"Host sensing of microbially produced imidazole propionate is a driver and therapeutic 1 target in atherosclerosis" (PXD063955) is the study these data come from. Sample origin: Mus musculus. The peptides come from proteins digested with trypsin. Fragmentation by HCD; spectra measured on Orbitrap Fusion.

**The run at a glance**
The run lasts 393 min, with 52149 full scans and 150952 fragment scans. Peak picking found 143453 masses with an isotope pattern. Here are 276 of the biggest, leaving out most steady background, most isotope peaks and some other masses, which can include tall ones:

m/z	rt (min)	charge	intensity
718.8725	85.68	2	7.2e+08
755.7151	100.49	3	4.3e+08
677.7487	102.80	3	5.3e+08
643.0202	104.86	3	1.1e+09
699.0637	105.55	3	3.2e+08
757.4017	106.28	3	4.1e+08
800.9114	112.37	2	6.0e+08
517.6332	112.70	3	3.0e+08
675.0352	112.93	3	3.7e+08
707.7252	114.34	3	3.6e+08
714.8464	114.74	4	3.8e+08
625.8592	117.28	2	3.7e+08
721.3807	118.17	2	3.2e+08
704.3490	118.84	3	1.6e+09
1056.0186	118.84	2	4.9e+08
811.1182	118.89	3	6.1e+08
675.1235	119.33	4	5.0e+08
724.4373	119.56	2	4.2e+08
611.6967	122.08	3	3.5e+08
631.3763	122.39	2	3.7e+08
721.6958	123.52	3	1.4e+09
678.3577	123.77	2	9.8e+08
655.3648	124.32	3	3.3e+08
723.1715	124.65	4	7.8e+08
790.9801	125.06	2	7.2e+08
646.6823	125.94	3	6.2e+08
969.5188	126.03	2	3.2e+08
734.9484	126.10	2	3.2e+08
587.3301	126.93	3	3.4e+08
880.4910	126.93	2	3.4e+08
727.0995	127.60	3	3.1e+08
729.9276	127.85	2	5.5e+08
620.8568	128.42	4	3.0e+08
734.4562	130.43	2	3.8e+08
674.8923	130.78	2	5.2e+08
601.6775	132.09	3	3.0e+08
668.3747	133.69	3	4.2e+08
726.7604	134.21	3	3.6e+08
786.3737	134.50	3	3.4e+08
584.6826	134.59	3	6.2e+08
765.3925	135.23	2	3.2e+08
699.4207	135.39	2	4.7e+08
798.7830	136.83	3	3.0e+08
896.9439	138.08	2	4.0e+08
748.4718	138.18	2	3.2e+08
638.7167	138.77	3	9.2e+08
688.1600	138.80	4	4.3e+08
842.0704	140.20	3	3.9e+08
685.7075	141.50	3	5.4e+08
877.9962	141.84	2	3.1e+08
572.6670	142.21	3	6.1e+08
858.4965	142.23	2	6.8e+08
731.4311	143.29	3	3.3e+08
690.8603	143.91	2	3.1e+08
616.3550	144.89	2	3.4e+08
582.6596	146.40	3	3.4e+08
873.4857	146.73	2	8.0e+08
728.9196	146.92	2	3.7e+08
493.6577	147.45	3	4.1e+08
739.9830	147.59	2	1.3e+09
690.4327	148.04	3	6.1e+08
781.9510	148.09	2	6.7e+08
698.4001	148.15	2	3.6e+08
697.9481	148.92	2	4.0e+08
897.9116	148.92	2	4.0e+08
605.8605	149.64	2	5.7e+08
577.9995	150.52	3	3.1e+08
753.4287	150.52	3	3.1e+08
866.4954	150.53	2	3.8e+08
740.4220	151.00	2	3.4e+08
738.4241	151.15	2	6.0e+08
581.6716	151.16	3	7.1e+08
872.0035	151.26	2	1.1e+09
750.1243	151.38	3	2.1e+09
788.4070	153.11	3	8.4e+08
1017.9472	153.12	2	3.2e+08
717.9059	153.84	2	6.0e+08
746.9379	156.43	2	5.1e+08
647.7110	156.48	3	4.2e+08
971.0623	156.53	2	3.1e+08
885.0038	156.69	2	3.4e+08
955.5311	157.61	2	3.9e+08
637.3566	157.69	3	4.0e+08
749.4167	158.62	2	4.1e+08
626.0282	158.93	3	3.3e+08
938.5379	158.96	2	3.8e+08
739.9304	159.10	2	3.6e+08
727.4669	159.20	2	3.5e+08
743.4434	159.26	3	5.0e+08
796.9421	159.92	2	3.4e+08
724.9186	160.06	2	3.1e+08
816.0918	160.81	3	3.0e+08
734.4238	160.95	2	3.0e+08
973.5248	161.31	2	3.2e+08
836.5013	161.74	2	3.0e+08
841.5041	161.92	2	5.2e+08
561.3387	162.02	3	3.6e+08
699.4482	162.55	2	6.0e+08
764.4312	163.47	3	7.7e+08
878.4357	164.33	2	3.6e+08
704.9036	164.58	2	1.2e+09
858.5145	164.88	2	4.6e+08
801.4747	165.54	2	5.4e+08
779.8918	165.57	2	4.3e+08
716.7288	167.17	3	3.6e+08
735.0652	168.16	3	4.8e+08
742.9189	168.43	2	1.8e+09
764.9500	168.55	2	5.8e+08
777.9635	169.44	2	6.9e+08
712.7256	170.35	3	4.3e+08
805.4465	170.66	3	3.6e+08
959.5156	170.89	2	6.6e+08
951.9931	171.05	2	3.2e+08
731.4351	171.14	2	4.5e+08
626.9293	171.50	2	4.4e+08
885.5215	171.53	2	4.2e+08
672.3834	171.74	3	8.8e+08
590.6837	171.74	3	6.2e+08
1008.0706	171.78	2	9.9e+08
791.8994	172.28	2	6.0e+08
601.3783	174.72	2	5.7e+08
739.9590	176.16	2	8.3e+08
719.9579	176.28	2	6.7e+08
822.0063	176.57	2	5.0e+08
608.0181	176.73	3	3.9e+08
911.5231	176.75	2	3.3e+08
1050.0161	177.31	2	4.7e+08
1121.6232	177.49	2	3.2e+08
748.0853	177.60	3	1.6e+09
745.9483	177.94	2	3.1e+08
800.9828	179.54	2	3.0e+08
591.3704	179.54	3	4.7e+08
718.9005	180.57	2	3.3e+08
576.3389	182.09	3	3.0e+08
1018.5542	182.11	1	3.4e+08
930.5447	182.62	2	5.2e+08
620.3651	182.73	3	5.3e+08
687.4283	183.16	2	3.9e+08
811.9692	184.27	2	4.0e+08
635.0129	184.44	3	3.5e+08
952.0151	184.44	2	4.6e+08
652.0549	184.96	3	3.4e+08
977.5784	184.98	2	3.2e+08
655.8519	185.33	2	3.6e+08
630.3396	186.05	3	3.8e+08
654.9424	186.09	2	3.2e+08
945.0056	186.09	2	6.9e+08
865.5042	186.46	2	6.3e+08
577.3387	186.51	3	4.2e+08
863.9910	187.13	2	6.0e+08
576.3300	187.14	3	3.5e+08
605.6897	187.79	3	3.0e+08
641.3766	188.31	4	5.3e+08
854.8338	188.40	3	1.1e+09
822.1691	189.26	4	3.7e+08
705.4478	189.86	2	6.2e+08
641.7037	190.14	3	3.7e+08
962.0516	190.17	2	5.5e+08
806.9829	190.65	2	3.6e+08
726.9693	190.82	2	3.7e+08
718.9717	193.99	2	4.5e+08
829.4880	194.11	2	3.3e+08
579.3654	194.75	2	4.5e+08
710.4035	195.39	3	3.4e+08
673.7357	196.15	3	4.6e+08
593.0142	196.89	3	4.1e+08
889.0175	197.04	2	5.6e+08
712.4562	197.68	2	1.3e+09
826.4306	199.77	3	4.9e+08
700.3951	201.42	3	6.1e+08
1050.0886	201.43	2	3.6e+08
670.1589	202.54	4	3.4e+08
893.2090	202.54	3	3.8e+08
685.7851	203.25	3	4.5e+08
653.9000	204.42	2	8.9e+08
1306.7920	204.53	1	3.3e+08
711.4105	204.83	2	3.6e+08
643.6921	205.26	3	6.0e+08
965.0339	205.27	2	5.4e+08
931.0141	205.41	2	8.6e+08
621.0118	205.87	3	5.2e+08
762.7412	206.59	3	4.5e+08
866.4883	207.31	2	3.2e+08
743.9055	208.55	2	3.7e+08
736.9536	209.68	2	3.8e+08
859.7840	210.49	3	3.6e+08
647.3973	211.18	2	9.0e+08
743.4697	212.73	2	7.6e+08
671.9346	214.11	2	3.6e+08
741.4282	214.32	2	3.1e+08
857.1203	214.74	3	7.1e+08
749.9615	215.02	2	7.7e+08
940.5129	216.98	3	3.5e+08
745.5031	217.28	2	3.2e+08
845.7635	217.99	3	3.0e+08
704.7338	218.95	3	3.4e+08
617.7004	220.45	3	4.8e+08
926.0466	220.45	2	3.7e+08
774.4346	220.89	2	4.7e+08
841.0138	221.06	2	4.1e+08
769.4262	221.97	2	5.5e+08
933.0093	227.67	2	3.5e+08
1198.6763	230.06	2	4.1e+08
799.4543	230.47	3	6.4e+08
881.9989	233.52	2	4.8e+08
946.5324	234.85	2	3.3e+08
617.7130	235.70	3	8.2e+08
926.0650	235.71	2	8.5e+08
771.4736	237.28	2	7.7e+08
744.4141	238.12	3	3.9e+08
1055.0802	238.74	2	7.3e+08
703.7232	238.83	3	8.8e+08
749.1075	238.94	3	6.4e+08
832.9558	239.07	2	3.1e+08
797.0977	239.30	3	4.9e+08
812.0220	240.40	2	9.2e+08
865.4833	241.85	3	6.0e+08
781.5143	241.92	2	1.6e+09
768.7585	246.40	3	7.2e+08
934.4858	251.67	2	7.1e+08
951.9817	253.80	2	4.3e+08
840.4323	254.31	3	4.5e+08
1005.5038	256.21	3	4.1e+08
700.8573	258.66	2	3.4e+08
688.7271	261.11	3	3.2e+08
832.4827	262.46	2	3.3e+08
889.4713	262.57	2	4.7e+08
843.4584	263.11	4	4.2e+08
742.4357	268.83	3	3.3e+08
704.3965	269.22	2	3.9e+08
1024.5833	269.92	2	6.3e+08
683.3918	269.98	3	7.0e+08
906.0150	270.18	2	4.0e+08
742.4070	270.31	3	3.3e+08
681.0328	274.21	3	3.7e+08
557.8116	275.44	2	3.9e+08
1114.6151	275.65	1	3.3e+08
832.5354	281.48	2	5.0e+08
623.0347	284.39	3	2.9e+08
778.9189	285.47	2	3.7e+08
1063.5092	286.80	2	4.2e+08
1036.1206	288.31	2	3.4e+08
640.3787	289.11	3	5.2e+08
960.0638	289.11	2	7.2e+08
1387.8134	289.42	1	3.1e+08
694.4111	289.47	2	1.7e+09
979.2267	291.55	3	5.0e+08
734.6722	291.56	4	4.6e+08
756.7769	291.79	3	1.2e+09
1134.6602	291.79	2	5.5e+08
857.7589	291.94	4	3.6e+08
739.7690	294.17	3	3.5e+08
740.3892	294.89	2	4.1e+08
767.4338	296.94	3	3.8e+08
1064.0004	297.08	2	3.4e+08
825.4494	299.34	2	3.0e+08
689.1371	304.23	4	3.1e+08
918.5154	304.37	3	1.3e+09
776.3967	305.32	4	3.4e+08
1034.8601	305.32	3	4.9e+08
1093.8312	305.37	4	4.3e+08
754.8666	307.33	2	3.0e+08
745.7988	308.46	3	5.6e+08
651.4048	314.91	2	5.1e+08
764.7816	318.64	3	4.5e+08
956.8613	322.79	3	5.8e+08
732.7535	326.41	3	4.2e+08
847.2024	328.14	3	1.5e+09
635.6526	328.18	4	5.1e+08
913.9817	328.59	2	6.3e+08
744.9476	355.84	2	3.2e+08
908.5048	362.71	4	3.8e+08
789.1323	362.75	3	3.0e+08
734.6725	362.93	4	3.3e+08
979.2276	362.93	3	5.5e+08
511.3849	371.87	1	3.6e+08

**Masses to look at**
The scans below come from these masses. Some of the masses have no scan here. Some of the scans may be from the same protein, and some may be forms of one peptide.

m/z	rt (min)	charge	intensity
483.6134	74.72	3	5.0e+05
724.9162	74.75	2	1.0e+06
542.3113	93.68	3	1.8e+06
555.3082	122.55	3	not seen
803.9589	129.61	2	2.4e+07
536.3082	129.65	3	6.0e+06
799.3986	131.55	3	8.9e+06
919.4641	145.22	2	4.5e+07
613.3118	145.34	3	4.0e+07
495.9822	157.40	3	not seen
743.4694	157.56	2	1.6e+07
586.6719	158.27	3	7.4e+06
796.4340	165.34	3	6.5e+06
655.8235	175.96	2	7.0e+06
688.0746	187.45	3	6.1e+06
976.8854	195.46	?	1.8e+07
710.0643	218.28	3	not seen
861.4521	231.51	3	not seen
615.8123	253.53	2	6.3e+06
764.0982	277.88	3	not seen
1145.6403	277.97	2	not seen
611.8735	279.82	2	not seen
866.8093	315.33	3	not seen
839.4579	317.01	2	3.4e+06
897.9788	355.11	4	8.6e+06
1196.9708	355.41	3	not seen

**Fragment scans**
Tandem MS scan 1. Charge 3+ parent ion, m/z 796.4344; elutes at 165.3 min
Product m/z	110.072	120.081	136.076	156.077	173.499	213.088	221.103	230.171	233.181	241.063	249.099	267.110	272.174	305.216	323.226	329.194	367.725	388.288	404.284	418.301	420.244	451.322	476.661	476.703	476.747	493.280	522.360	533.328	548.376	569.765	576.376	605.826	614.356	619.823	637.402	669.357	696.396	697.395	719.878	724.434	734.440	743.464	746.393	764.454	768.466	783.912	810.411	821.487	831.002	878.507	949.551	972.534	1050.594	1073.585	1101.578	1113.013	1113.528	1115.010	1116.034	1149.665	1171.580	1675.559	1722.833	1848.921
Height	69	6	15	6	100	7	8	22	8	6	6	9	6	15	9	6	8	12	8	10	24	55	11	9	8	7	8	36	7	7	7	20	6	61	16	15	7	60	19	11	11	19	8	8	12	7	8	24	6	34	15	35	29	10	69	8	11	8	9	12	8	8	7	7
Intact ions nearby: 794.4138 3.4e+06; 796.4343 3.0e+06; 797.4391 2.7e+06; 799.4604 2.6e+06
Annotated peaks:
451.32 → y1 +K(+304.21)
637.40 → y2 +W
724.43 → y3 +S
821.49 → y4 +P
878.51 → y5 +G
949.55 → y6 +A
1050.59 → y7 +T
1149.67 → y8 +V
420.24 → b1 +(+304.21)-D
533.33 → b2 +L
743.46 → b4 +PI
972.53 → b6 +ND
1101.58 → b7 +E
619.82 → b8++ +H
669.36 → b9++ +V
719.88 → b10++ +T
783.91 → b12++ +AG
746.39 → b11-H2O++
1073.59 → a7
249.10 → internal EH-H2O
267.11 → internal EH
110.07 → imm(H)
305.22 → whole tag
Proposed peptide: (+304.21)-DLPINDEHVTAGPSWK(+304.21)
Est. probability: 0.99
Not ruled out: none
Source protein: Cyclin-A2 (Ccna2, P51943)

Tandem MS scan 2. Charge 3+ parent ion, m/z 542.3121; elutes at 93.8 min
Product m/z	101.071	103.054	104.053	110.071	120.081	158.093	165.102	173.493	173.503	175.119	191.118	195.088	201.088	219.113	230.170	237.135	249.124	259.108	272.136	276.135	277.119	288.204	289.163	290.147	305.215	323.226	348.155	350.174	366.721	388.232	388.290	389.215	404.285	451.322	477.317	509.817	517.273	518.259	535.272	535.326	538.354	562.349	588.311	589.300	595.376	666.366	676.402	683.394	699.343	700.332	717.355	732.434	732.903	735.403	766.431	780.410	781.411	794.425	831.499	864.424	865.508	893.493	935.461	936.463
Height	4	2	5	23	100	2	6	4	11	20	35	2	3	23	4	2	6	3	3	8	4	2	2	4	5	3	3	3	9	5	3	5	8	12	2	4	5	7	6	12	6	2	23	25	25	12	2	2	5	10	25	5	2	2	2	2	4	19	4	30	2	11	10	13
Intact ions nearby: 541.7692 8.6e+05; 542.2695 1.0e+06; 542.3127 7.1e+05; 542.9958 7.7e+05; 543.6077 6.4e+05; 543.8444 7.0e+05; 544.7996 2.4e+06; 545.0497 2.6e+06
Annotated peaks:
451.32 → y1 +K(+304.21)
538.35 → y2 +S
595.38 → y3 +G
732.43 → y4 +H
366.72 → y4++
831.50 → y5 +V
404.29 → b1 +(+304.21)-V
535.33 → b2 +M
666.37 → b3 +M
794.43 → b4 +Q
893.49 → b5 +V
766.43 → a4
101.07 → imm(Q)
104.05 → imm(M)
110.07 → imm(H)
305.22 → whole tag
Proposed peptide: (+304.21)-VMMQVHGSK(+304.21)
Est. probability: 0.99
Not ruled out: none
Source protein: Mitochondrial adenyl nucleotide antiporter SLC25A24 (Slc25a24, Q8BMD8)

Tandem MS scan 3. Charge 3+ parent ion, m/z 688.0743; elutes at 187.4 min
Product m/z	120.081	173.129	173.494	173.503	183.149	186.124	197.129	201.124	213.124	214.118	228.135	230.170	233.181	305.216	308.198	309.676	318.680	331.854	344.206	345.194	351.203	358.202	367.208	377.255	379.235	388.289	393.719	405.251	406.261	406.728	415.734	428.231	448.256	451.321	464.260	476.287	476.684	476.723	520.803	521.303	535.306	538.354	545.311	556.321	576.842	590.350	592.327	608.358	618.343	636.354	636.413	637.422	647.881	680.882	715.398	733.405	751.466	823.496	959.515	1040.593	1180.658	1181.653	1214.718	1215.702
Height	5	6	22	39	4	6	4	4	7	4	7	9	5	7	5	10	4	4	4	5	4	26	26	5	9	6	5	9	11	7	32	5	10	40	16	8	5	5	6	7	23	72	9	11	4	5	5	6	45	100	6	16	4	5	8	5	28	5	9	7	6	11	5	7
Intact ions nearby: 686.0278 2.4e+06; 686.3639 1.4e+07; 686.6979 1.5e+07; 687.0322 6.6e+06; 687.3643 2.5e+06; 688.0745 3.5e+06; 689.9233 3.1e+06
Annotated peaks:
451.32 → y1 +K(+304.21)
538.35 → y2 +S
637.42 → y3 +V
751.47 → y4 +N
406.26 → b1 +(+304.21)-T
535.31 → b2 +E
636.35 → b3 +T
733.41 → b4 +P
1040.59 → b7 +PPL
618.34 → b3-H2O
715.40 → b4-H2O
1180.66 → b9-H2O
608.36 → a3
173.13 → internal SL-CO
186.12 → internal NV-CO
201.12 → internal SL
214.12 → internal NV
228.14 → internal LN
308.20 → internal PPL
379.24 → internal PPLA
405.25 → internal PPPL
476.29 → internal PPPLA
305.22 → whole tag
Proposed peptide: (+304.21)-TETPPPLASLNVSK(+304.21)
Est. probability: 0.99
Not ruled out: none
Source protein: Protein LSM12 (Lsm12, Q9D0R8)

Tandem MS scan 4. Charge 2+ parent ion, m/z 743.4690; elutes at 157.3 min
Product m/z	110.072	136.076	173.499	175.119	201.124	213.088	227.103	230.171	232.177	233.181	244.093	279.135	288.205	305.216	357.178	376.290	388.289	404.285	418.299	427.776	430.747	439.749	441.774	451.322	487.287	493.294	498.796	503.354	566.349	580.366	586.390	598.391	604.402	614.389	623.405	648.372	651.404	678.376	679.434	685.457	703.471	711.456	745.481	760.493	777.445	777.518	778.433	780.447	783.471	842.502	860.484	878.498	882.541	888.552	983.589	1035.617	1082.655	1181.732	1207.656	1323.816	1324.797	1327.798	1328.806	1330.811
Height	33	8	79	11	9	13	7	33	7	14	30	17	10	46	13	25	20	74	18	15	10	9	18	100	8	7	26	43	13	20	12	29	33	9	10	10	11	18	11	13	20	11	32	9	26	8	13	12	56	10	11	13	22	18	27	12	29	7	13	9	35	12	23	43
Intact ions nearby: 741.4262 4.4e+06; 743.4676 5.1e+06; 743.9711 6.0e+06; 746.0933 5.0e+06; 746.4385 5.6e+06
Annotated peaks:
451.32 → y1 +K(+304.21)
598.39 → y2 +F
783.47 → y4 +GQ
882.54 → y5 +V
441.77 → y5++
983.59 → y6 +T
1082.66 → y7 +V
404.29 → b1 +(+304.21)-V
503.35 → b2 +V
604.40 → b3 +T
703.47 → b4 +V
760.49 → b5 +G
888.55 → b6 +Q
1035.62 → b7 +F
586.39 → b3-H2O
685.46 → b4-H2O
376.29 → a1
305.22 → whole tag
Proposed peptide: (+304.21)-VVTVGQFK(+304.21)
Est. probability: 0.99
Not ruled out: none
Source protein: Vacuolar protein sorting-associated protein 29 (Vps29, Q9QZ88)

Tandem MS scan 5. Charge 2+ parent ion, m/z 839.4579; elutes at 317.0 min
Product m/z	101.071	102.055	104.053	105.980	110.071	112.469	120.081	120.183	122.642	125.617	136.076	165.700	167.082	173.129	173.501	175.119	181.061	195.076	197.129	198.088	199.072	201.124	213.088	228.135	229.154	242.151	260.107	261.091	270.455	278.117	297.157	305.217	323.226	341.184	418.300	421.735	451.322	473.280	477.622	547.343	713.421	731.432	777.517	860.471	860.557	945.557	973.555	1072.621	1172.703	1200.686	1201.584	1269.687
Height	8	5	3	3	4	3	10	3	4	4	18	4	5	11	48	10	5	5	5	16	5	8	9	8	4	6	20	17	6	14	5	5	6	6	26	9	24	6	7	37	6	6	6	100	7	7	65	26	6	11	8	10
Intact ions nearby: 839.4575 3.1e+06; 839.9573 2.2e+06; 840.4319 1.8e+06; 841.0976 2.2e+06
Annotated peaks:
278.12 → y2 +QM
418.30 → b1 +(+304.21)-I
547.34 → b2 +E
731.43 → b4 +PS
860.47 → b5 +E
973.56 → b6 +I
1072.62 → b7 +V
1200.69 → b8 +Q
260.11 → y2-H2O
261.09 → y2-NH3
713.42 → b4-H2O
945.56 → a6
173.13 → internal SL-CO
201.12 → internal SL
228.14 → internal VQ
242.15 → internal LQ
101.07 → imm(Q)
102.06 → imm(E)
104.05 → imm(M)
305.22 → whole tag
Proposed peptide: (+304.21)-IEPSEIVQSLQM
Est. probability: 0.99
Not ruled out: none
Source protein: Mitochondrial adenyl nucleotide antiporter SLC25A24 (Slc25a24, Q8BMD8)

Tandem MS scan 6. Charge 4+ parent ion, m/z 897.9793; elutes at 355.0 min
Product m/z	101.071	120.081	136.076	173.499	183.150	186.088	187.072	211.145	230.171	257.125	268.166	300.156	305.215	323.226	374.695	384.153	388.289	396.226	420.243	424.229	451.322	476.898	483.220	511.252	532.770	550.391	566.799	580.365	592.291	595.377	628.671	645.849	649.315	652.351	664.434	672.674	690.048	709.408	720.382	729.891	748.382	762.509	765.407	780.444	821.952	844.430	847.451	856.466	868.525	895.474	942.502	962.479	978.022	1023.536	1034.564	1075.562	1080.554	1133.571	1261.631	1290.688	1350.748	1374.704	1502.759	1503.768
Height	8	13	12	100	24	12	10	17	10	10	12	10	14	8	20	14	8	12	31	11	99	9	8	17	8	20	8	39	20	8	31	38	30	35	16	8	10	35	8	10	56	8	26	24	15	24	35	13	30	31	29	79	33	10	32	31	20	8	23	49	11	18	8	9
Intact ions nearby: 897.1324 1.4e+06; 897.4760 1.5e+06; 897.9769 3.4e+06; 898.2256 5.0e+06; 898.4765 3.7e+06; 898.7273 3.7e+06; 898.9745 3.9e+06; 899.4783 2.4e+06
Annotated peaks:
451.32 → y1 +K(+304.21)
580.37 → y2 +E
709.41 → y3 +E
780.44 → y4 +A
895.47 → y5 +D
1023.54 → y6 +Q
1080.55 → y7 +G
1290.69 → y9 +PL
645.85 → y9++
420.24 → b1 +(+304.21)-N(+0.98)
592.29 → b3 +GD
649.32 → b4 +G
748.38 → b5 +V
847.45 → b6 +V
962.48 → b7 +D
1075.56 → b8 +I
1261.63 → b10 +GE
1374.70 → b11 +L
1502.76 → b12 +Q
821.95 → y13-H2O++
183.15 → internal IP-CO
186.09 → internal QG
187.07 → internal GE
211.15 → internal IP
257.13 → internal QQ
268.17 → internal GIP
300.16 → internal IGE
396.23 → internal PLGQ
511.25 → internal PLGQD
101.07 → imm(Q)
305.22 → whole tag
1503.77 → b12 M+1
Proposed peptide: (+304.21)-N(+0.98)GDGVVDIGELQQGLQSLGIPLGQDAEEK(+304.21)
Est. probability: 0.98
Not ruled out: none
Source protein: Mitochondrial adenyl nucleotide antiporter SLC25A24 (Slc25a24, Q8BMD8)

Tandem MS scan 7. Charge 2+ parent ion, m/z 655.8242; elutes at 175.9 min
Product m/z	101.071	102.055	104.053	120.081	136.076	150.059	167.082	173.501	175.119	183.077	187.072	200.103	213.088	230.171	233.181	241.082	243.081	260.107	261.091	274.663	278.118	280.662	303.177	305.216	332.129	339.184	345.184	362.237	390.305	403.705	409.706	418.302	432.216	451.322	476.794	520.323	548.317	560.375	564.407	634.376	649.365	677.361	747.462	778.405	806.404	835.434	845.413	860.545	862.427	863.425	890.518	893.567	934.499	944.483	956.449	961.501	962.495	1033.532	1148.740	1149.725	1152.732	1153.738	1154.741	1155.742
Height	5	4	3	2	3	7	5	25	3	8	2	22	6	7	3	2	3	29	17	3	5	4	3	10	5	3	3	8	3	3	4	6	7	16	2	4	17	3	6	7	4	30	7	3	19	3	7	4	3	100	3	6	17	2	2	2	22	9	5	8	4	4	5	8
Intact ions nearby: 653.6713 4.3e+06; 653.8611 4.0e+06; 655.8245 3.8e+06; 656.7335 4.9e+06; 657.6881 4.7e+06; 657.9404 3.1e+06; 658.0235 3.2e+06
Annotated peaks:
150.06 → y1 +M
278.12 → y2 +Q
362.24 → b1 +(+304.21)-G
548.32 → b2 +W
677.36 → b3 +E
806.40 → b4 +E
863.43 → b5 +G
962.50 → b6 +V
1033.53 → b7 +A
260.11 → y2-H2O
261.09 → y2-NH3
332.13 → y3-NH3
845.41 → b5-H2O
944.48 → b6-H2O
520.32 → a2
649.37 → a3
778.41 → a4
835.43 → a5
934.50 → a6
187.07 → internal EG
200.10 → internal AQ
101.07 → imm(Q)
102.06 → imm(E)
104.05 → imm(M)
305.22 → whole tag
Proposed peptide: (+304.21)-GWEEGVAQM
Est. probability: 0.99
Not ruled out: none
Source protein: Peptidyl-prolyl cis-trans isomerase FKBP1A (Fkbp1a, P26883)

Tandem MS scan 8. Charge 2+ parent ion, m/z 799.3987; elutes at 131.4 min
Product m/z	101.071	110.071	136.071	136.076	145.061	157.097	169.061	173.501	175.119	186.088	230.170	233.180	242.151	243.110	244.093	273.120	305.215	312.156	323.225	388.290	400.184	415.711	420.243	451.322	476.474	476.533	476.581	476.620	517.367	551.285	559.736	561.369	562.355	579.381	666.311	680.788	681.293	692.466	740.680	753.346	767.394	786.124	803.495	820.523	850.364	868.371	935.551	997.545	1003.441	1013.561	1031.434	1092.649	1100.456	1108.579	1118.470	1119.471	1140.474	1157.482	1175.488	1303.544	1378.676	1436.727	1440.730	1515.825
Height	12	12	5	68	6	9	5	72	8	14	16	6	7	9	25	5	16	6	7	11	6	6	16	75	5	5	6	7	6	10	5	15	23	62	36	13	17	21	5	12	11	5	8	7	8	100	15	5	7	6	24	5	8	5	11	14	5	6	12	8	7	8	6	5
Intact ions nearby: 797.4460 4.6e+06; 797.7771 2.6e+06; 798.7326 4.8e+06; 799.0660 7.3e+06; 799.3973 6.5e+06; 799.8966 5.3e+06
Annotated peaks: -
Proposed peptide: unknown
Some peaks fit a peptide that may have been co-isolated: (+304.21)-DMDSDYSGQGVDQLQK(+304.21), charge 3, m/z 798.73; its peaks: y1 451.32, b2 551.29, y2 579.38, b3 666.31, y3 692.47, b4 753.35, y4 820.52, b5 868.37, y5 935.55, b6 1031.43, b7 1118.47, b8 1175.49, b9 1303.54

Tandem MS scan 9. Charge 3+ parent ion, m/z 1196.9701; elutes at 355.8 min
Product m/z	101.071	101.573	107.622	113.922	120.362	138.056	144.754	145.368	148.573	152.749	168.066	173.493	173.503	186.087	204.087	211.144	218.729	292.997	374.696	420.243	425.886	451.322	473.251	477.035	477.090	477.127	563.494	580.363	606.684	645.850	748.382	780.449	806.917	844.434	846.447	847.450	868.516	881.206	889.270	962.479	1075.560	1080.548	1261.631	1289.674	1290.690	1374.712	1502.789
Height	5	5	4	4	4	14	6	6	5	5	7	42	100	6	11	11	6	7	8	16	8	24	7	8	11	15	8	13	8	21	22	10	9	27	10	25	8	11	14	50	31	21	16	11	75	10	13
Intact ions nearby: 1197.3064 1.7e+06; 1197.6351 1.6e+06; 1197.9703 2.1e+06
The same neutral mass as scan 6, at another charge. The peaks in common include scan 6's b10, b11, y1, y2, y4, y7, y9 and y9++.
Annotated peaks:
451.32 → y1 +K(+304.21)
580.36 → y2 +E
780.45 → y4 +AE
1080.55 → y7 +GQD
1290.69 → y9 +PL
645.85 → y9++
420.24 → b1 +(+304.21)-N(+0.98)
748.38 → b5
847.45 → b6 +V
962.48 → b7 +D
1075.56 → b8 +I
1261.63 → b10 +GE
1374.71 → b11 +L
186.09 → internal QG
211.14 → internal IP
101.07 → imm(Q)
Proposed peptide: (+304.21)-N(+0.98)GDGVVDIGELQQGLQSLGIPLGQDAEEK(+304.21)
Est. probability: 0.90
Not ruled out: none
Source protein: Mitochondrial adenyl nucleotide antiporter SLC25A24 (Slc25a24, Q8BMD8)

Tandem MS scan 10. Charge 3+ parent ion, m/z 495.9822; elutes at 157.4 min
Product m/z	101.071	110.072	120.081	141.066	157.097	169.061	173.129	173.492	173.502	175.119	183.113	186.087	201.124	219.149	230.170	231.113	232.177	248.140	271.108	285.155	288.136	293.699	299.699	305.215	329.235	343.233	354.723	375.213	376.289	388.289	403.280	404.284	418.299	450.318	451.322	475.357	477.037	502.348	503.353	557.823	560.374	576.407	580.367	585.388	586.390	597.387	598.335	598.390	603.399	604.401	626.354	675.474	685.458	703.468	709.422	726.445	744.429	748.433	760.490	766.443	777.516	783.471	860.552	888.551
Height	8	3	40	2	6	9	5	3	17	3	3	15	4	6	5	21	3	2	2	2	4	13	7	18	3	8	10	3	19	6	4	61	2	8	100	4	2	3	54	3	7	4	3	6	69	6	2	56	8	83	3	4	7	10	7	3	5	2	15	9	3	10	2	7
Same neutral mass as scan 4, at another charge and at about the same time. Shared peaks include scan 4's b2, b3, b4, b5, b6, y1, y2 and y4.
Annotated peaks:
451.32 → y1 +K(+304.21)
598.39 → y2 +F
299.70 → y2++
726.45 → y3 +Q
783.47 → y4 +G
404.28 → b1 +(+304.21)-V
503.35 → b2 +V
604.40 → b3 +T
703.47 → b4 +V
760.49 → b5 +G
888.55 → b6 +Q
709.42 → y3-NH3
766.44 → y4-NH3
586.39 → b3-H2O
685.46 → b4-H2O
376.29 → a1
475.36 → a2
576.41 → a3
675.47 → a4
860.55 → a6
157.10 → internal VG
173.13 → internal VT-CO
183.11 → internal VT-H2O
186.09 → internal GQ
201.12 → internal VT
285.16 → internal VGQ
101.07 → imm(Q)
120.08 → imm(F)
305.22 → whole tag
Proposed peptide: (+304.21)-VVTVGQFK(+304.21)
Est. probability: 0.99
Not ruled out: none
Source protein: Vacuolar protein sorting-associated protein 29 (Vps29, Q9QZ88)

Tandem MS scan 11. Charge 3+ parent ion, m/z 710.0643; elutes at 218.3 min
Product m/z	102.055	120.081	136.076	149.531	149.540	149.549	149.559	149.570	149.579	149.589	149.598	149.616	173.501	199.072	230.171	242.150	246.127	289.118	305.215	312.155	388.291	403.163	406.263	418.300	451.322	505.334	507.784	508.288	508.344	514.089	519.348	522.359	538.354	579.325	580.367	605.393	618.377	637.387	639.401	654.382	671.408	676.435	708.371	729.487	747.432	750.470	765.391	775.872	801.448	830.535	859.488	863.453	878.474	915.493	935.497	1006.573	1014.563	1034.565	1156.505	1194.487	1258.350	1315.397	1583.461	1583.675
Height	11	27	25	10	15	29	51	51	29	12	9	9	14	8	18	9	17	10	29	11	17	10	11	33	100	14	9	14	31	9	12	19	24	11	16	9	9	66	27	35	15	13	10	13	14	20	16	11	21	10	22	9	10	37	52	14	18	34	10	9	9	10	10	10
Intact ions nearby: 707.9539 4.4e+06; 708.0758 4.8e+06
Annotated peaks:
451.32 → y1 +K(+304.21)
538.35 → y2 +S
639.40 → y3 +T
406.26 → b1 +(+304.21)-T
654.38 → b3 +TF
801.45 → b4 +F
915.49 → b5 +N
1014.56 → b6 +V
120.08 → imm(F)
305.22 → whole tag
Proposed peptide: (+304.21)-TTFFNVSSSTLTSK(+304.21)
Est. probability: 0.99
Not ruled out: none
Source protein: Katanin p60 ATPase-containing subunit A-like 1 (Katnal1, Q8K0T4) (or a close relative)

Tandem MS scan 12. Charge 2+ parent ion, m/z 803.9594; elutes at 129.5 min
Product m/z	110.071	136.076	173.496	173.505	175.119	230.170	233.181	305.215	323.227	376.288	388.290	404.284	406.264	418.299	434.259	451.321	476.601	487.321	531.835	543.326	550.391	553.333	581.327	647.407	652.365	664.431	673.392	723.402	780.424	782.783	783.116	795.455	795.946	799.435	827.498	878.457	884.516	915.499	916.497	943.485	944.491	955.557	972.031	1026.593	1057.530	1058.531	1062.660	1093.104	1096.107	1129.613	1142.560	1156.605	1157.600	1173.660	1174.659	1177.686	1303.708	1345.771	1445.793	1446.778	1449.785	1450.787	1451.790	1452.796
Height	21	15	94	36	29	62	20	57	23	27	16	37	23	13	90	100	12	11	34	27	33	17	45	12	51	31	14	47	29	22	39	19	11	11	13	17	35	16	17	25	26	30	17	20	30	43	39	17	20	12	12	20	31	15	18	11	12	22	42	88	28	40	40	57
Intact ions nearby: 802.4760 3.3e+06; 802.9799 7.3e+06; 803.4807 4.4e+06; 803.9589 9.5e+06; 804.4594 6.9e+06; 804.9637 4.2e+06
Annotated peaks:
451.32 → y1 +K(+304.21)
550.39 → y2 +V
664.43 → y3 +N
827.50 → y4 +Y
884.52 → y5 +G
955.56 → y6 +A
1026.59 → y7 +A
1173.66 → y8 +F
434.26 → b1 +(+304.21)-E
581.33 → b2 +F
652.37 → b3 +A
723.40 → b4 +A
780.42 → b5 +G
943.49 → b6 +Y
1057.53 → b7 +N
1156.61 → b8 +V
647.41 → y3-NH3
406.26 → a1
553.33 → a2
136.08 → imm(Y)
305.22 → whole tag
944.49 → b6 M+1
1174.66 → y8 M+1
Proposed peptide: (+304.21)-EFAAGYNVK(+304.21)
Est. probability: 0.99
Not ruled out: none
Source protein: Phospholipid hydroperoxide glutathione peroxidase GPX4 (Gpx4, O70325)
Looks chimeric with: (+304.21)-VM(+15.99)LGETNPADSK(+304.21)PGTIR, charge 3, m/z 804.12; its peaks: y1 175.12, y5 543.33, y7 1062.66, y8 1177.69, y10 1345.77

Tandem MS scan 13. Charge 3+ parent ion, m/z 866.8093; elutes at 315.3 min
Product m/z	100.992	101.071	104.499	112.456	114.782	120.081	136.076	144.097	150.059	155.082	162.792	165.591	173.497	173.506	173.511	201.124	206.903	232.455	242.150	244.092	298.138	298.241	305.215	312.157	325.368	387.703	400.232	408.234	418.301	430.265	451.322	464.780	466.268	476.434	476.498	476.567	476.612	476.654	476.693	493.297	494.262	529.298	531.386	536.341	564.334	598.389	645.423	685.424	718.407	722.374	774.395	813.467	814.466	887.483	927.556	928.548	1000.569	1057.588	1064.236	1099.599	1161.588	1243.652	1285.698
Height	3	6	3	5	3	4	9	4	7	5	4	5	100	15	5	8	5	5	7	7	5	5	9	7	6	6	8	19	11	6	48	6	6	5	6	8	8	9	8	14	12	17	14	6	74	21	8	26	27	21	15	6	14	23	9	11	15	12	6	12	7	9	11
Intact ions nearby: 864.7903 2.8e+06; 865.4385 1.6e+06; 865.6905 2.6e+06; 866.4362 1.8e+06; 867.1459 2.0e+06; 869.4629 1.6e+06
Annotated peaks: -
Proposed peptide: no reliable match

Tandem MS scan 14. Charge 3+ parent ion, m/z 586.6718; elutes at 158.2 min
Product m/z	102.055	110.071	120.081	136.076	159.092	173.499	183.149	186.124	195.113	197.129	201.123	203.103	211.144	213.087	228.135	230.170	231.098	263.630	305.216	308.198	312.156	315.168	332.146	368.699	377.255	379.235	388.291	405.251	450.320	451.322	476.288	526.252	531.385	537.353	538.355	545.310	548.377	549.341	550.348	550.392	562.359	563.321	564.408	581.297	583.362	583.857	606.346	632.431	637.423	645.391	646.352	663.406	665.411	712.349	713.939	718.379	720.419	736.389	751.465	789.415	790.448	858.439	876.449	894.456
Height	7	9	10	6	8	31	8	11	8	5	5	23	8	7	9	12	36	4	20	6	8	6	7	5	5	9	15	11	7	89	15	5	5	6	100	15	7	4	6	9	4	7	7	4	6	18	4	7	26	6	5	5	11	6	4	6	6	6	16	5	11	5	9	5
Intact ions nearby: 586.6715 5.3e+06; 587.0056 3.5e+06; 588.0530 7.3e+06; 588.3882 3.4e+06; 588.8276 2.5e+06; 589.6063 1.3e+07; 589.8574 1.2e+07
Compared with scan 3, the neutral mass is about 304.21 Da lighter. Recurring here: that scan's y1, y2, y3 and y4. Moved by the same mass: that scan's b2 to 231.10, b3 to 332.15, b7 to 736.39.
Annotated peaks:
451.32 → y1 +K(+304.21)
538.36 → y2 +S
637.42 → y3 +V
751.47 → y4 +N
665.41 → y10++
713.94 → y11++ +P
231.10 → b2 +TE
332.15 → b3 +T
526.25 → b5 +PP
736.39 → b7 +PL
894.46 → b9 +AS
213.09 → b2-H2O
718.38 → b7-H2O
789.42 → b8-H2O
876.45 → b9-H2O
203.10 → a2
183.15 → internal PL-CO
195.11 → internal PP
201.12 → internal SL
211.14 → internal PL
228.14 → internal LN
308.20 → internal PPL
315.17 → internal SLN
379.24 → internal PPLA
405.25 → internal PPPL
476.29 → internal PPPLA
563.32 → internal PPPLAS
102.06 → imm(E)
305.22 → whole tag
Proposed peptide: TETPPPLASLNVSK(+304.21)
Est. probability: 0.99
Not ruled out: none
Source protein: Protein LSM12 (Lsm12, Q9D0R8)

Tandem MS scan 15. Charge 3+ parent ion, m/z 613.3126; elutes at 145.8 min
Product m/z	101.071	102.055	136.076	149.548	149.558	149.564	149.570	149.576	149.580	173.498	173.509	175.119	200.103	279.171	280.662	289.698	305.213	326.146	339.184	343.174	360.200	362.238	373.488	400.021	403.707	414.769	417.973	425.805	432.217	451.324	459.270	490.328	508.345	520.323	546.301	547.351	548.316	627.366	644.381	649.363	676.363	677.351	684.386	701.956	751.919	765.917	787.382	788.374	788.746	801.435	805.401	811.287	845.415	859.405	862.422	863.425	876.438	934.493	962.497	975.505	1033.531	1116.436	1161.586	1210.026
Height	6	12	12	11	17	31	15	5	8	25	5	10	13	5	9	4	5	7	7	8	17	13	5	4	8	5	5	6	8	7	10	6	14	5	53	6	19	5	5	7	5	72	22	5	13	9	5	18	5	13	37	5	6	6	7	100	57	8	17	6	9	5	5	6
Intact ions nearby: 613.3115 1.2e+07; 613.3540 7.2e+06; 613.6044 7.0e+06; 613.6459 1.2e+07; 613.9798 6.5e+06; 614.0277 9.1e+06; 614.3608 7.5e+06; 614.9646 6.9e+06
Relative to scan 7, this peptide measures about 527.28 Da heavier. Shared peaks include scan 7's b1, b2, b5, b6 and b7. Moved by the same mass: scan 7's y2 to 805.40 (y7 here).
Annotated peaks:
175.12 → y1 +R
360.20 → y3 +GQ
459.27 → y4 +V
546.30 → y5 +S
805.40 → y7 +QM
876.44 → y8 +A
975.51 → y9 +V
362.24 → b1 +(+304.21)-G
548.32 → b2 +W
863.43 → b5 +EEG
962.50 → b6 +V
1033.53 → b7 +A
1161.59 → b8 +Q
343.17 → y3-NH3
787.38 → y7-H2O
859.41 → y8-NH3
845.42 → b5-H2O
520.32 → a2
649.36 → a3
934.49 → a6
200.10 → internal AQ
101.07 → imm(Q)
102.06 → imm(E)
305.21 → whole tag
Proposed peptide: (+304.21)-GWEEGVAQMSVGQR
Est. probability: 0.99
Not ruled out: none
Source protein: Peptidyl-prolyl cis-trans isomerase FKBP1A (Fkbp1a, P26883)

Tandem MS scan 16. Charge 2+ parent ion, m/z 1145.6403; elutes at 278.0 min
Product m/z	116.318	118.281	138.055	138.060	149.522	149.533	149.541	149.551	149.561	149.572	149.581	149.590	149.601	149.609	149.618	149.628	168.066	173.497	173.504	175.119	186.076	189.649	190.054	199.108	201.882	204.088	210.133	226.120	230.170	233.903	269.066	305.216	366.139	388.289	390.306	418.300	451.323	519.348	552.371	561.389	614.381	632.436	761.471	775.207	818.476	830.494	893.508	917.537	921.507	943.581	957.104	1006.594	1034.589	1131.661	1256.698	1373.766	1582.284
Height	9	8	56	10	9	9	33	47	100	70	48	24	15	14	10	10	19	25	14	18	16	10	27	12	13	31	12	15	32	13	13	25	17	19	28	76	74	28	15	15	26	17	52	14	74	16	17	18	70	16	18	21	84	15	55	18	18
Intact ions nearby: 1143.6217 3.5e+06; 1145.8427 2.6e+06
Annotated peaks:
451.32 → y1 +K(+304.21)
614.38 → y2 +Y
818.48 → y4 +GF
917.54 → y5 +V
1256.70 → y8 +PQN
418.30 → b1 +(+304.21)-I
519.35 → b2 +T
632.44 → b3 +L
761.47 → b4 +E
921.51 → b5 +C(+57.02)
1034.59 → b6 +L
1131.66 → b7 +P
1373.77 → b9 +QN
390.31 → a1
893.51 → a5
1006.59 → a6
305.22 → whole tag
Proposed peptide: (+304.21)-ITLEC(+57.02)LPQNVGFYK(+304.21)
Est. probability: 0.99
Not ruled out: none
Source protein: Glucosamine 6-phosphate N-acetyltransferase (Gnpnat1, Q9JK38)

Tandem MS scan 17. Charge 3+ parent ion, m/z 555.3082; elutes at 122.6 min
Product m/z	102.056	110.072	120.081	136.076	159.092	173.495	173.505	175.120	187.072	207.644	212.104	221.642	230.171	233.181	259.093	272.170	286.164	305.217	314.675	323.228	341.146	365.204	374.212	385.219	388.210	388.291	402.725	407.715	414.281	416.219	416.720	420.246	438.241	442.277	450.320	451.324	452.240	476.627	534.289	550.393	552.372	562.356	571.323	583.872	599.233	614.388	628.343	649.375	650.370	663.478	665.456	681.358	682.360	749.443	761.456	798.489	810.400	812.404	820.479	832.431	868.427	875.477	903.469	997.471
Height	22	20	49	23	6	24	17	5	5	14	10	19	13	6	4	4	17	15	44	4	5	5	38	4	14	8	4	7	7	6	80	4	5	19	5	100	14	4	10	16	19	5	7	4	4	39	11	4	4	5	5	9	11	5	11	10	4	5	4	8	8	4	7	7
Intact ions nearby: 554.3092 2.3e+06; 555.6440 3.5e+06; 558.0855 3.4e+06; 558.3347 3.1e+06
Annotated peaks:
451.32 → y1 +K(+304.21)
614.39 → y2 +Y
761.46 → y3 +F
442.28 → b1 +(+304.21)-H
221.64 → b1++
571.32 → b2 +E
286.16 → b2++
628.34 → b3 +G
314.68 → b3++
388.21 → b4++ +F
832.43 → b5 +G
416.72 → b5++
903.47 → b6 +A
452.24 → b6++
407.72 → b5-H2O++
414.28 → a1
875.48 → a6
187.07 → internal EG
102.06 → imm(E)
110.07 → imm(H)
120.08 → imm(F)
136.08 → imm(Y)
305.22 → whole tag
Proposed peptide: (+304.21)-HEGFGAFYK(+304.21)
Est. probability: 0.99
Not ruled out: none
Source protein: Mitochondrial adenyl nucleotide antiporter SLC25A24 (Slc25a24, Q8BMD8)

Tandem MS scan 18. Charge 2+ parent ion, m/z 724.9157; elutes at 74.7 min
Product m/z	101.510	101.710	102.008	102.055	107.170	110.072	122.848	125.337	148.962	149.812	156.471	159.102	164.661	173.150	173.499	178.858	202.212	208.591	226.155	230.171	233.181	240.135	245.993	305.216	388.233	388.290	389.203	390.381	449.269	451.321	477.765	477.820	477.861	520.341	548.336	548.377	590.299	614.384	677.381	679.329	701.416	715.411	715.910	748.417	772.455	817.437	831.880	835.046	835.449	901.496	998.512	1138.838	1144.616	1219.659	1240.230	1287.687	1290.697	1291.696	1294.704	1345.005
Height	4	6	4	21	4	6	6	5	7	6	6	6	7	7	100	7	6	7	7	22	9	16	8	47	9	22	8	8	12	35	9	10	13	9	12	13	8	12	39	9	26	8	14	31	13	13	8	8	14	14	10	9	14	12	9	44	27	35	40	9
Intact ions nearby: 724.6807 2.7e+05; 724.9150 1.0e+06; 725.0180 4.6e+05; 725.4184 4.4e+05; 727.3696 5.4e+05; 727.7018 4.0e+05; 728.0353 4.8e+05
Annotated peaks:
451.32 → y1 +K(+304.21)
614.38 → y2 +Y
701.42 → y3 +S
772.46 → y4 +A
677.38 → b4
748.42 → b5 +A
835.45 → b6 +S
998.51 → b7 +Y
817.44 → b6-H2O
449.27 → a2
715.91 → parent-H2O++
305.22 → whole tag
Proposed peptide: (+304.21)-DGSLASYK(+304.21)
Est. probability: 0.98
Not ruled out: none
Source protein: Dynein axonemal heavy chain 2 (Dnah2, P0C6F1)

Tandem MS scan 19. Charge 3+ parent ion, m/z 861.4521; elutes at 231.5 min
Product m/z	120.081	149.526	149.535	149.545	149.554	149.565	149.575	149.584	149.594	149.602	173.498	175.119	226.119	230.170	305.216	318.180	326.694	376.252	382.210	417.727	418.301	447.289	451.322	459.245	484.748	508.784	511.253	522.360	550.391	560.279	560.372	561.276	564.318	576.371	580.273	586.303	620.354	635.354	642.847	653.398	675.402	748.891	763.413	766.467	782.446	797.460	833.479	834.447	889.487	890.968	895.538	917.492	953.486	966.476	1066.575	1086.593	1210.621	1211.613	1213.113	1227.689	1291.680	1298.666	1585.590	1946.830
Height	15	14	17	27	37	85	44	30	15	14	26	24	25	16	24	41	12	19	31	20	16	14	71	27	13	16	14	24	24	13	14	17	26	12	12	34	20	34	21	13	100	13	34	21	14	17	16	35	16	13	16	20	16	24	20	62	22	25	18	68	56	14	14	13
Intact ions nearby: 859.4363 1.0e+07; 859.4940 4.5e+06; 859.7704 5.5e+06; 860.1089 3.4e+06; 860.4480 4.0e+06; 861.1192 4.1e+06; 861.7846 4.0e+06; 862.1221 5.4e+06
Annotated peaks:
175.12 → y1 +R
620.35 → y5
953.49 → y8 +SM(+15.99)V
1066.58 → y9 +L
564.32 → b2 +(+304.21)-MQ
635.35 → b3 +A
763.41 → b4 +Q
834.45 → b5 +A
1291.68 → b10
889.49 → y8-CH4SO
1227.69 → y11-CH4SO
917.49 → b6-H2O
120.08 → imm(F)
305.22 → whole tag
Proposed peptide: (+304.21)-MQAQATVEGAPQLSM(+15.99)VGLFQR
Est. probability: 0.90
Not ruled out: none
Source protein: Mitochondrial adenyl nucleotide antiporter SLC25A24 (Slc25a24, Q8BMD8)

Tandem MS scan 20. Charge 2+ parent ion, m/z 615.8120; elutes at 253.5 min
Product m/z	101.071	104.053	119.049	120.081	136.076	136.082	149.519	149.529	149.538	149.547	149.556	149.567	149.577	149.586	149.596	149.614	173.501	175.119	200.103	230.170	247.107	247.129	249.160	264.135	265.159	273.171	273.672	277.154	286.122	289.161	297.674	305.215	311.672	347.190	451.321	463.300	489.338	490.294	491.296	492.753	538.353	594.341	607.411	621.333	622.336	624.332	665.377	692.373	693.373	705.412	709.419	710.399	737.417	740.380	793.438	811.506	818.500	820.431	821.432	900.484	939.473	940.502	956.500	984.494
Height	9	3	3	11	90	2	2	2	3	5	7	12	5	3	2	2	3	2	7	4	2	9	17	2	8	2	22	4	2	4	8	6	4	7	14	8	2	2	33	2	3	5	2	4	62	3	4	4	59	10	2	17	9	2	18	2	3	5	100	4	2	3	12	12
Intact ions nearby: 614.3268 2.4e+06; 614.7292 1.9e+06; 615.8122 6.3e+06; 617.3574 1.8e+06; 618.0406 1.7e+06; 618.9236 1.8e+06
Annotated peaks:
247.13 → y2 +ID
491.30 → b1 +(+304.21)-W
622.34 → b2 +M
693.37 → b3 +A
821.43 → b4 +Q
984.49 → b5 +Y
463.30 → a1
594.34 → a2
665.38 → a3
793.44 → a4
956.50 → a5
200.10 → internal AQ
249.16 → internal YI-CO
277.15 → internal YI
101.07 → imm(Q)
104.05 → imm(M)
136.08 → imm(Y)
305.22 → whole tag
Proposed peptide: (+304.21)-WMAQYID
Est. probability: 0.90
Not ruled out: none
Source protein: Small COPII coat GTPase SAR1B (Sar1b, Q9CQC9)

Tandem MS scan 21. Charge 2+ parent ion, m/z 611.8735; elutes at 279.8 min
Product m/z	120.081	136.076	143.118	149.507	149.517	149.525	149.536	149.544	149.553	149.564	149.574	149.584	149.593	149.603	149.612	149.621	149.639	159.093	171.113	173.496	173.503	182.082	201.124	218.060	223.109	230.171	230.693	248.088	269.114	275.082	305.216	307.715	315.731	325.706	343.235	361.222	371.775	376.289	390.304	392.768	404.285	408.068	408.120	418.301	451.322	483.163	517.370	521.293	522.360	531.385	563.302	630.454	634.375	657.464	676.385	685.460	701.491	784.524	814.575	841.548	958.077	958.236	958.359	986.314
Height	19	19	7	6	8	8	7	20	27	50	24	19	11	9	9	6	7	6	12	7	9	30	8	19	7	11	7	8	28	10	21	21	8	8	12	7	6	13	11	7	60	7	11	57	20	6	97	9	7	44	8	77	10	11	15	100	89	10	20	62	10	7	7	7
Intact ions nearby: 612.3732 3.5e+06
Annotated peaks:
182.08 → y1 +Y
269.11 → y2 +S
404.29 → b1 +(+304.21)-V
517.37 → b2 +L
685.46 → b4 +PA
784.52 → b5 +V
841.55 → b6 +G
376.29 → a1
657.46 → a4
136.08 → imm(Y)
305.22 → whole tag
Proposed peptide: (+304.21)-VLPAVGISY
Est. probability: 0.99
Not ruled out: none
Source protein: Mitochondrial adenyl nucleotide antiporter SLC25A24 (Slc25a24, Q8BMD8)

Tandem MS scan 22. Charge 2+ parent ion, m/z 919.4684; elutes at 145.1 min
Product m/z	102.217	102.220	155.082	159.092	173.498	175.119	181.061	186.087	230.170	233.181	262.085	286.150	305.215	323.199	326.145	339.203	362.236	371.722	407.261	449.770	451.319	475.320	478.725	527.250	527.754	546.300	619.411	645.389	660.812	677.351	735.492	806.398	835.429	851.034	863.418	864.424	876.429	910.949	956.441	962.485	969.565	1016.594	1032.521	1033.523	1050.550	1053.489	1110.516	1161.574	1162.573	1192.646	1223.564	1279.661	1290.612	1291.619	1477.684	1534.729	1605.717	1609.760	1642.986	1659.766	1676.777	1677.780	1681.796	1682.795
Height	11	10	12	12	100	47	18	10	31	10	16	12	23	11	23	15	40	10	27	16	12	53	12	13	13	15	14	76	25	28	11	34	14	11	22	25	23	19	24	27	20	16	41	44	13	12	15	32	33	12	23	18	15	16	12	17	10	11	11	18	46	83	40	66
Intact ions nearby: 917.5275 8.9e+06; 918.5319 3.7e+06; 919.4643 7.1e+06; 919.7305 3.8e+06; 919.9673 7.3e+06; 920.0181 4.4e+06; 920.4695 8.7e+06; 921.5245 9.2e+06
The same neutral mass as scan 15, in a different charge state. Shared peaks include that scan's b1, b5, b6, b7, b8, y1, y5 and y8.
Annotated peaks:
175.12 → y1 +R
546.30 → y5
876.43 → y8 +AQM
1032.52 → y10 +GV
1290.61 → y12 +EE
362.24 → b1 +(+304.21)-G
677.35 → b3 +WE
806.40 → b4 +E
863.42 → b5 +G
962.49 → b6 +V
1033.52 → b7 +A
1161.57 → b8 +Q
286.15 → y2-NH3
835.43 → a5
910.95 → parent-NH3++
159.09 → imm(W)
305.22 → whole tag
864.42 → b5 M+1
1162.57 → b8 M+1
1291.62 → y12 M+1
Proposed peptide: (+304.21)-GWEEGVAQMSVGQR
Est. probability: 0.99
Not ruled out: none
Source protein: Peptidyl-prolyl cis-trans isomerase FKBP1A (Fkbp1a, P26883)

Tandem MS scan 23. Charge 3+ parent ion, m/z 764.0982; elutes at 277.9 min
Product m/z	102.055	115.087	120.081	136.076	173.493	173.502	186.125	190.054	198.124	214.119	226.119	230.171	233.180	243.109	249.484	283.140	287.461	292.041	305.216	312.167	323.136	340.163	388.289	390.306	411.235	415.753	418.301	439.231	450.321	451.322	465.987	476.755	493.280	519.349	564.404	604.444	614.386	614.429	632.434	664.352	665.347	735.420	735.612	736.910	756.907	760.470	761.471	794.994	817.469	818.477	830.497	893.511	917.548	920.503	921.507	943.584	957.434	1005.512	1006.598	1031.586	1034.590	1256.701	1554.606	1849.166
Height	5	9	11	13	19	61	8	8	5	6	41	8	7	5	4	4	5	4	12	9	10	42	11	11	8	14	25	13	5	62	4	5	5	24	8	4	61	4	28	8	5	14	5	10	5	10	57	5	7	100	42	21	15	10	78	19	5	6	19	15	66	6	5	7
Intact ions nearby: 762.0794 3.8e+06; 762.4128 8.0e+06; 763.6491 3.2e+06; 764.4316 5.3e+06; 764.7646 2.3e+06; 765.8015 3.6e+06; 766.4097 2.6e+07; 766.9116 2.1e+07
The same neutral mass as scan 16, in a different charge state and at about the same time. Recurring here: scan 16's b4, b5, b6, y1, y2, y4, y5 and y8.
Annotated peaks:
451.32 → y1 +K(+304.21)
614.39 → y2 +Y
818.48 → y4 +GF
917.55 → y5 +V
1031.59 → y6 +N
1256.70 → y8 +PQ
418.30 → b1 +(+304.21)-I
519.35 → b2 +T
632.43 → b3 +L
761.47 → b4 +E
921.51 → b5 +C(+57.02)
1034.59 → b6 +L
614.43 → b3-H2O
390.31 → a1
604.44 → a3
893.51 → a5
1006.60 → a6
186.13 → internal NV-CO
198.12 → internal PQ-CO
214.12 → internal NV
226.12 → internal PQ
243.11 → internal QN
340.16 → internal PQN
439.23 → internal PQNV
102.06 → imm(E)
120.08 → imm(F)
136.08 → imm(Y)
305.22 → whole tag
Proposed peptide: (+304.21)-ITLEC(+57.02)LPQNVGFYK(+304.21)
Est. probability: 0.99
Not ruled out: none
Source protein: Glucosamine 6-phosphate N-acetyltransferase (Gnpnat1, Q9JK38)

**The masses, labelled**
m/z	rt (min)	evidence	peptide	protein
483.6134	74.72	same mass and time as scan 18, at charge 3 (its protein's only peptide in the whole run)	(+304.21)-DGSLASYK(+304.21)	Dnah2 (rests on one peptide)
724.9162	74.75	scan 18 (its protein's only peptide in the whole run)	(+304.21)-DGSLASYK(+304.21)	Dnah2 (rests on one peptide)
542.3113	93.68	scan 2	(+304.21)-VMMQVHGSK(+304.21)	Slc25a24
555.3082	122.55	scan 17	(+304.21)-HEGFGAFYK(+304.21)	Slc25a24
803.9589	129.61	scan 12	(+304.21)-EFAAGYNVK(+304.21)	Gpx4
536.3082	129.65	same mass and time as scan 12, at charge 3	(+304.21)-EFAAGYNVK(+304.21)	Gpx4
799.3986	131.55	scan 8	unlabelled	-
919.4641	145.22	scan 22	(+304.21)-GWEEGVAQMSVGQR	Fkbp1a
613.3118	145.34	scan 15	(+304.21)-GWEEGVAQMSVGQR	Fkbp1a
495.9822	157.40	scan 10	(+304.21)-VVTVGQFK(+304.21)	Vps29
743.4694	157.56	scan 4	(+304.21)-VVTVGQFK(+304.21)	Vps29
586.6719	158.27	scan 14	TETPPPLASLNVSK(+304.21)	Lsm12
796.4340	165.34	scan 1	(+304.21)-DLPINDEHVTAGPSWK(+304.21)	Ccna2
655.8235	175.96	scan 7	(+304.21)-GWEEGVAQM	Fkbp1a
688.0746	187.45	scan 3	(+304.21)-TETPPPLASLNVSK(+304.21)	Lsm12
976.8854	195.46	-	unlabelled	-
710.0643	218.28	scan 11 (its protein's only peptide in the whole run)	(+304.21)-TTFFNVSSSTLTSK(+304.21)	Katnal1 (or a close relative) (rests on one peptide)
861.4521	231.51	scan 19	(+304.21)-MQAQATVEGAPQLSM(+15.99)VGLFQR	Slc25a24
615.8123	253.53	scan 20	(+304.21)-WMAQYID	Sar1b
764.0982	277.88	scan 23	(+304.21)-ITLEC(+57.02)LPQNVGFYK(+304.21)	Gnpnat1
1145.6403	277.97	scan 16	(+304.21)-ITLEC(+57.02)LPQNVGFYK(+304.21)	Gnpnat1
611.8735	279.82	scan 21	(+304.21)-VLPAVGISY	Slc25a24
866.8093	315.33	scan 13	unlabelled	-
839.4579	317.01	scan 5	(+304.21)-IEPSEIVQSLQM	Slc25a24
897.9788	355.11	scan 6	(+304.21)-N(+0.98)GDGVVDIGELQQGLQSLGIPLGQDAEEK(+304.21)	Slc25a24
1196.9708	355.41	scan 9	(+304.21)-N(+0.98)GDGVVDIGELQQGLQSLGIPLGQDAEEK(+304.21)	Slc25a24

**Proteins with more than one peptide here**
- Scans 2, 5, 6, 9, 17, 19 and 21: 6 peptides of Mitochondrial adenyl nucleotide antiporter SLC25A24 (Slc25a24, Q8BMD8). These scans cover residues 34-62, 106-117, 220-228, 335-343, 411-431 and 452-460 of its 475 residues.
- Scans 7, 15 and 22: 2 peptides of Peptidyl-prolyl cis-trans isomerase FKBP1A (Fkbp1a, P26883). These scans cover residues 59-72 of its 108 residues.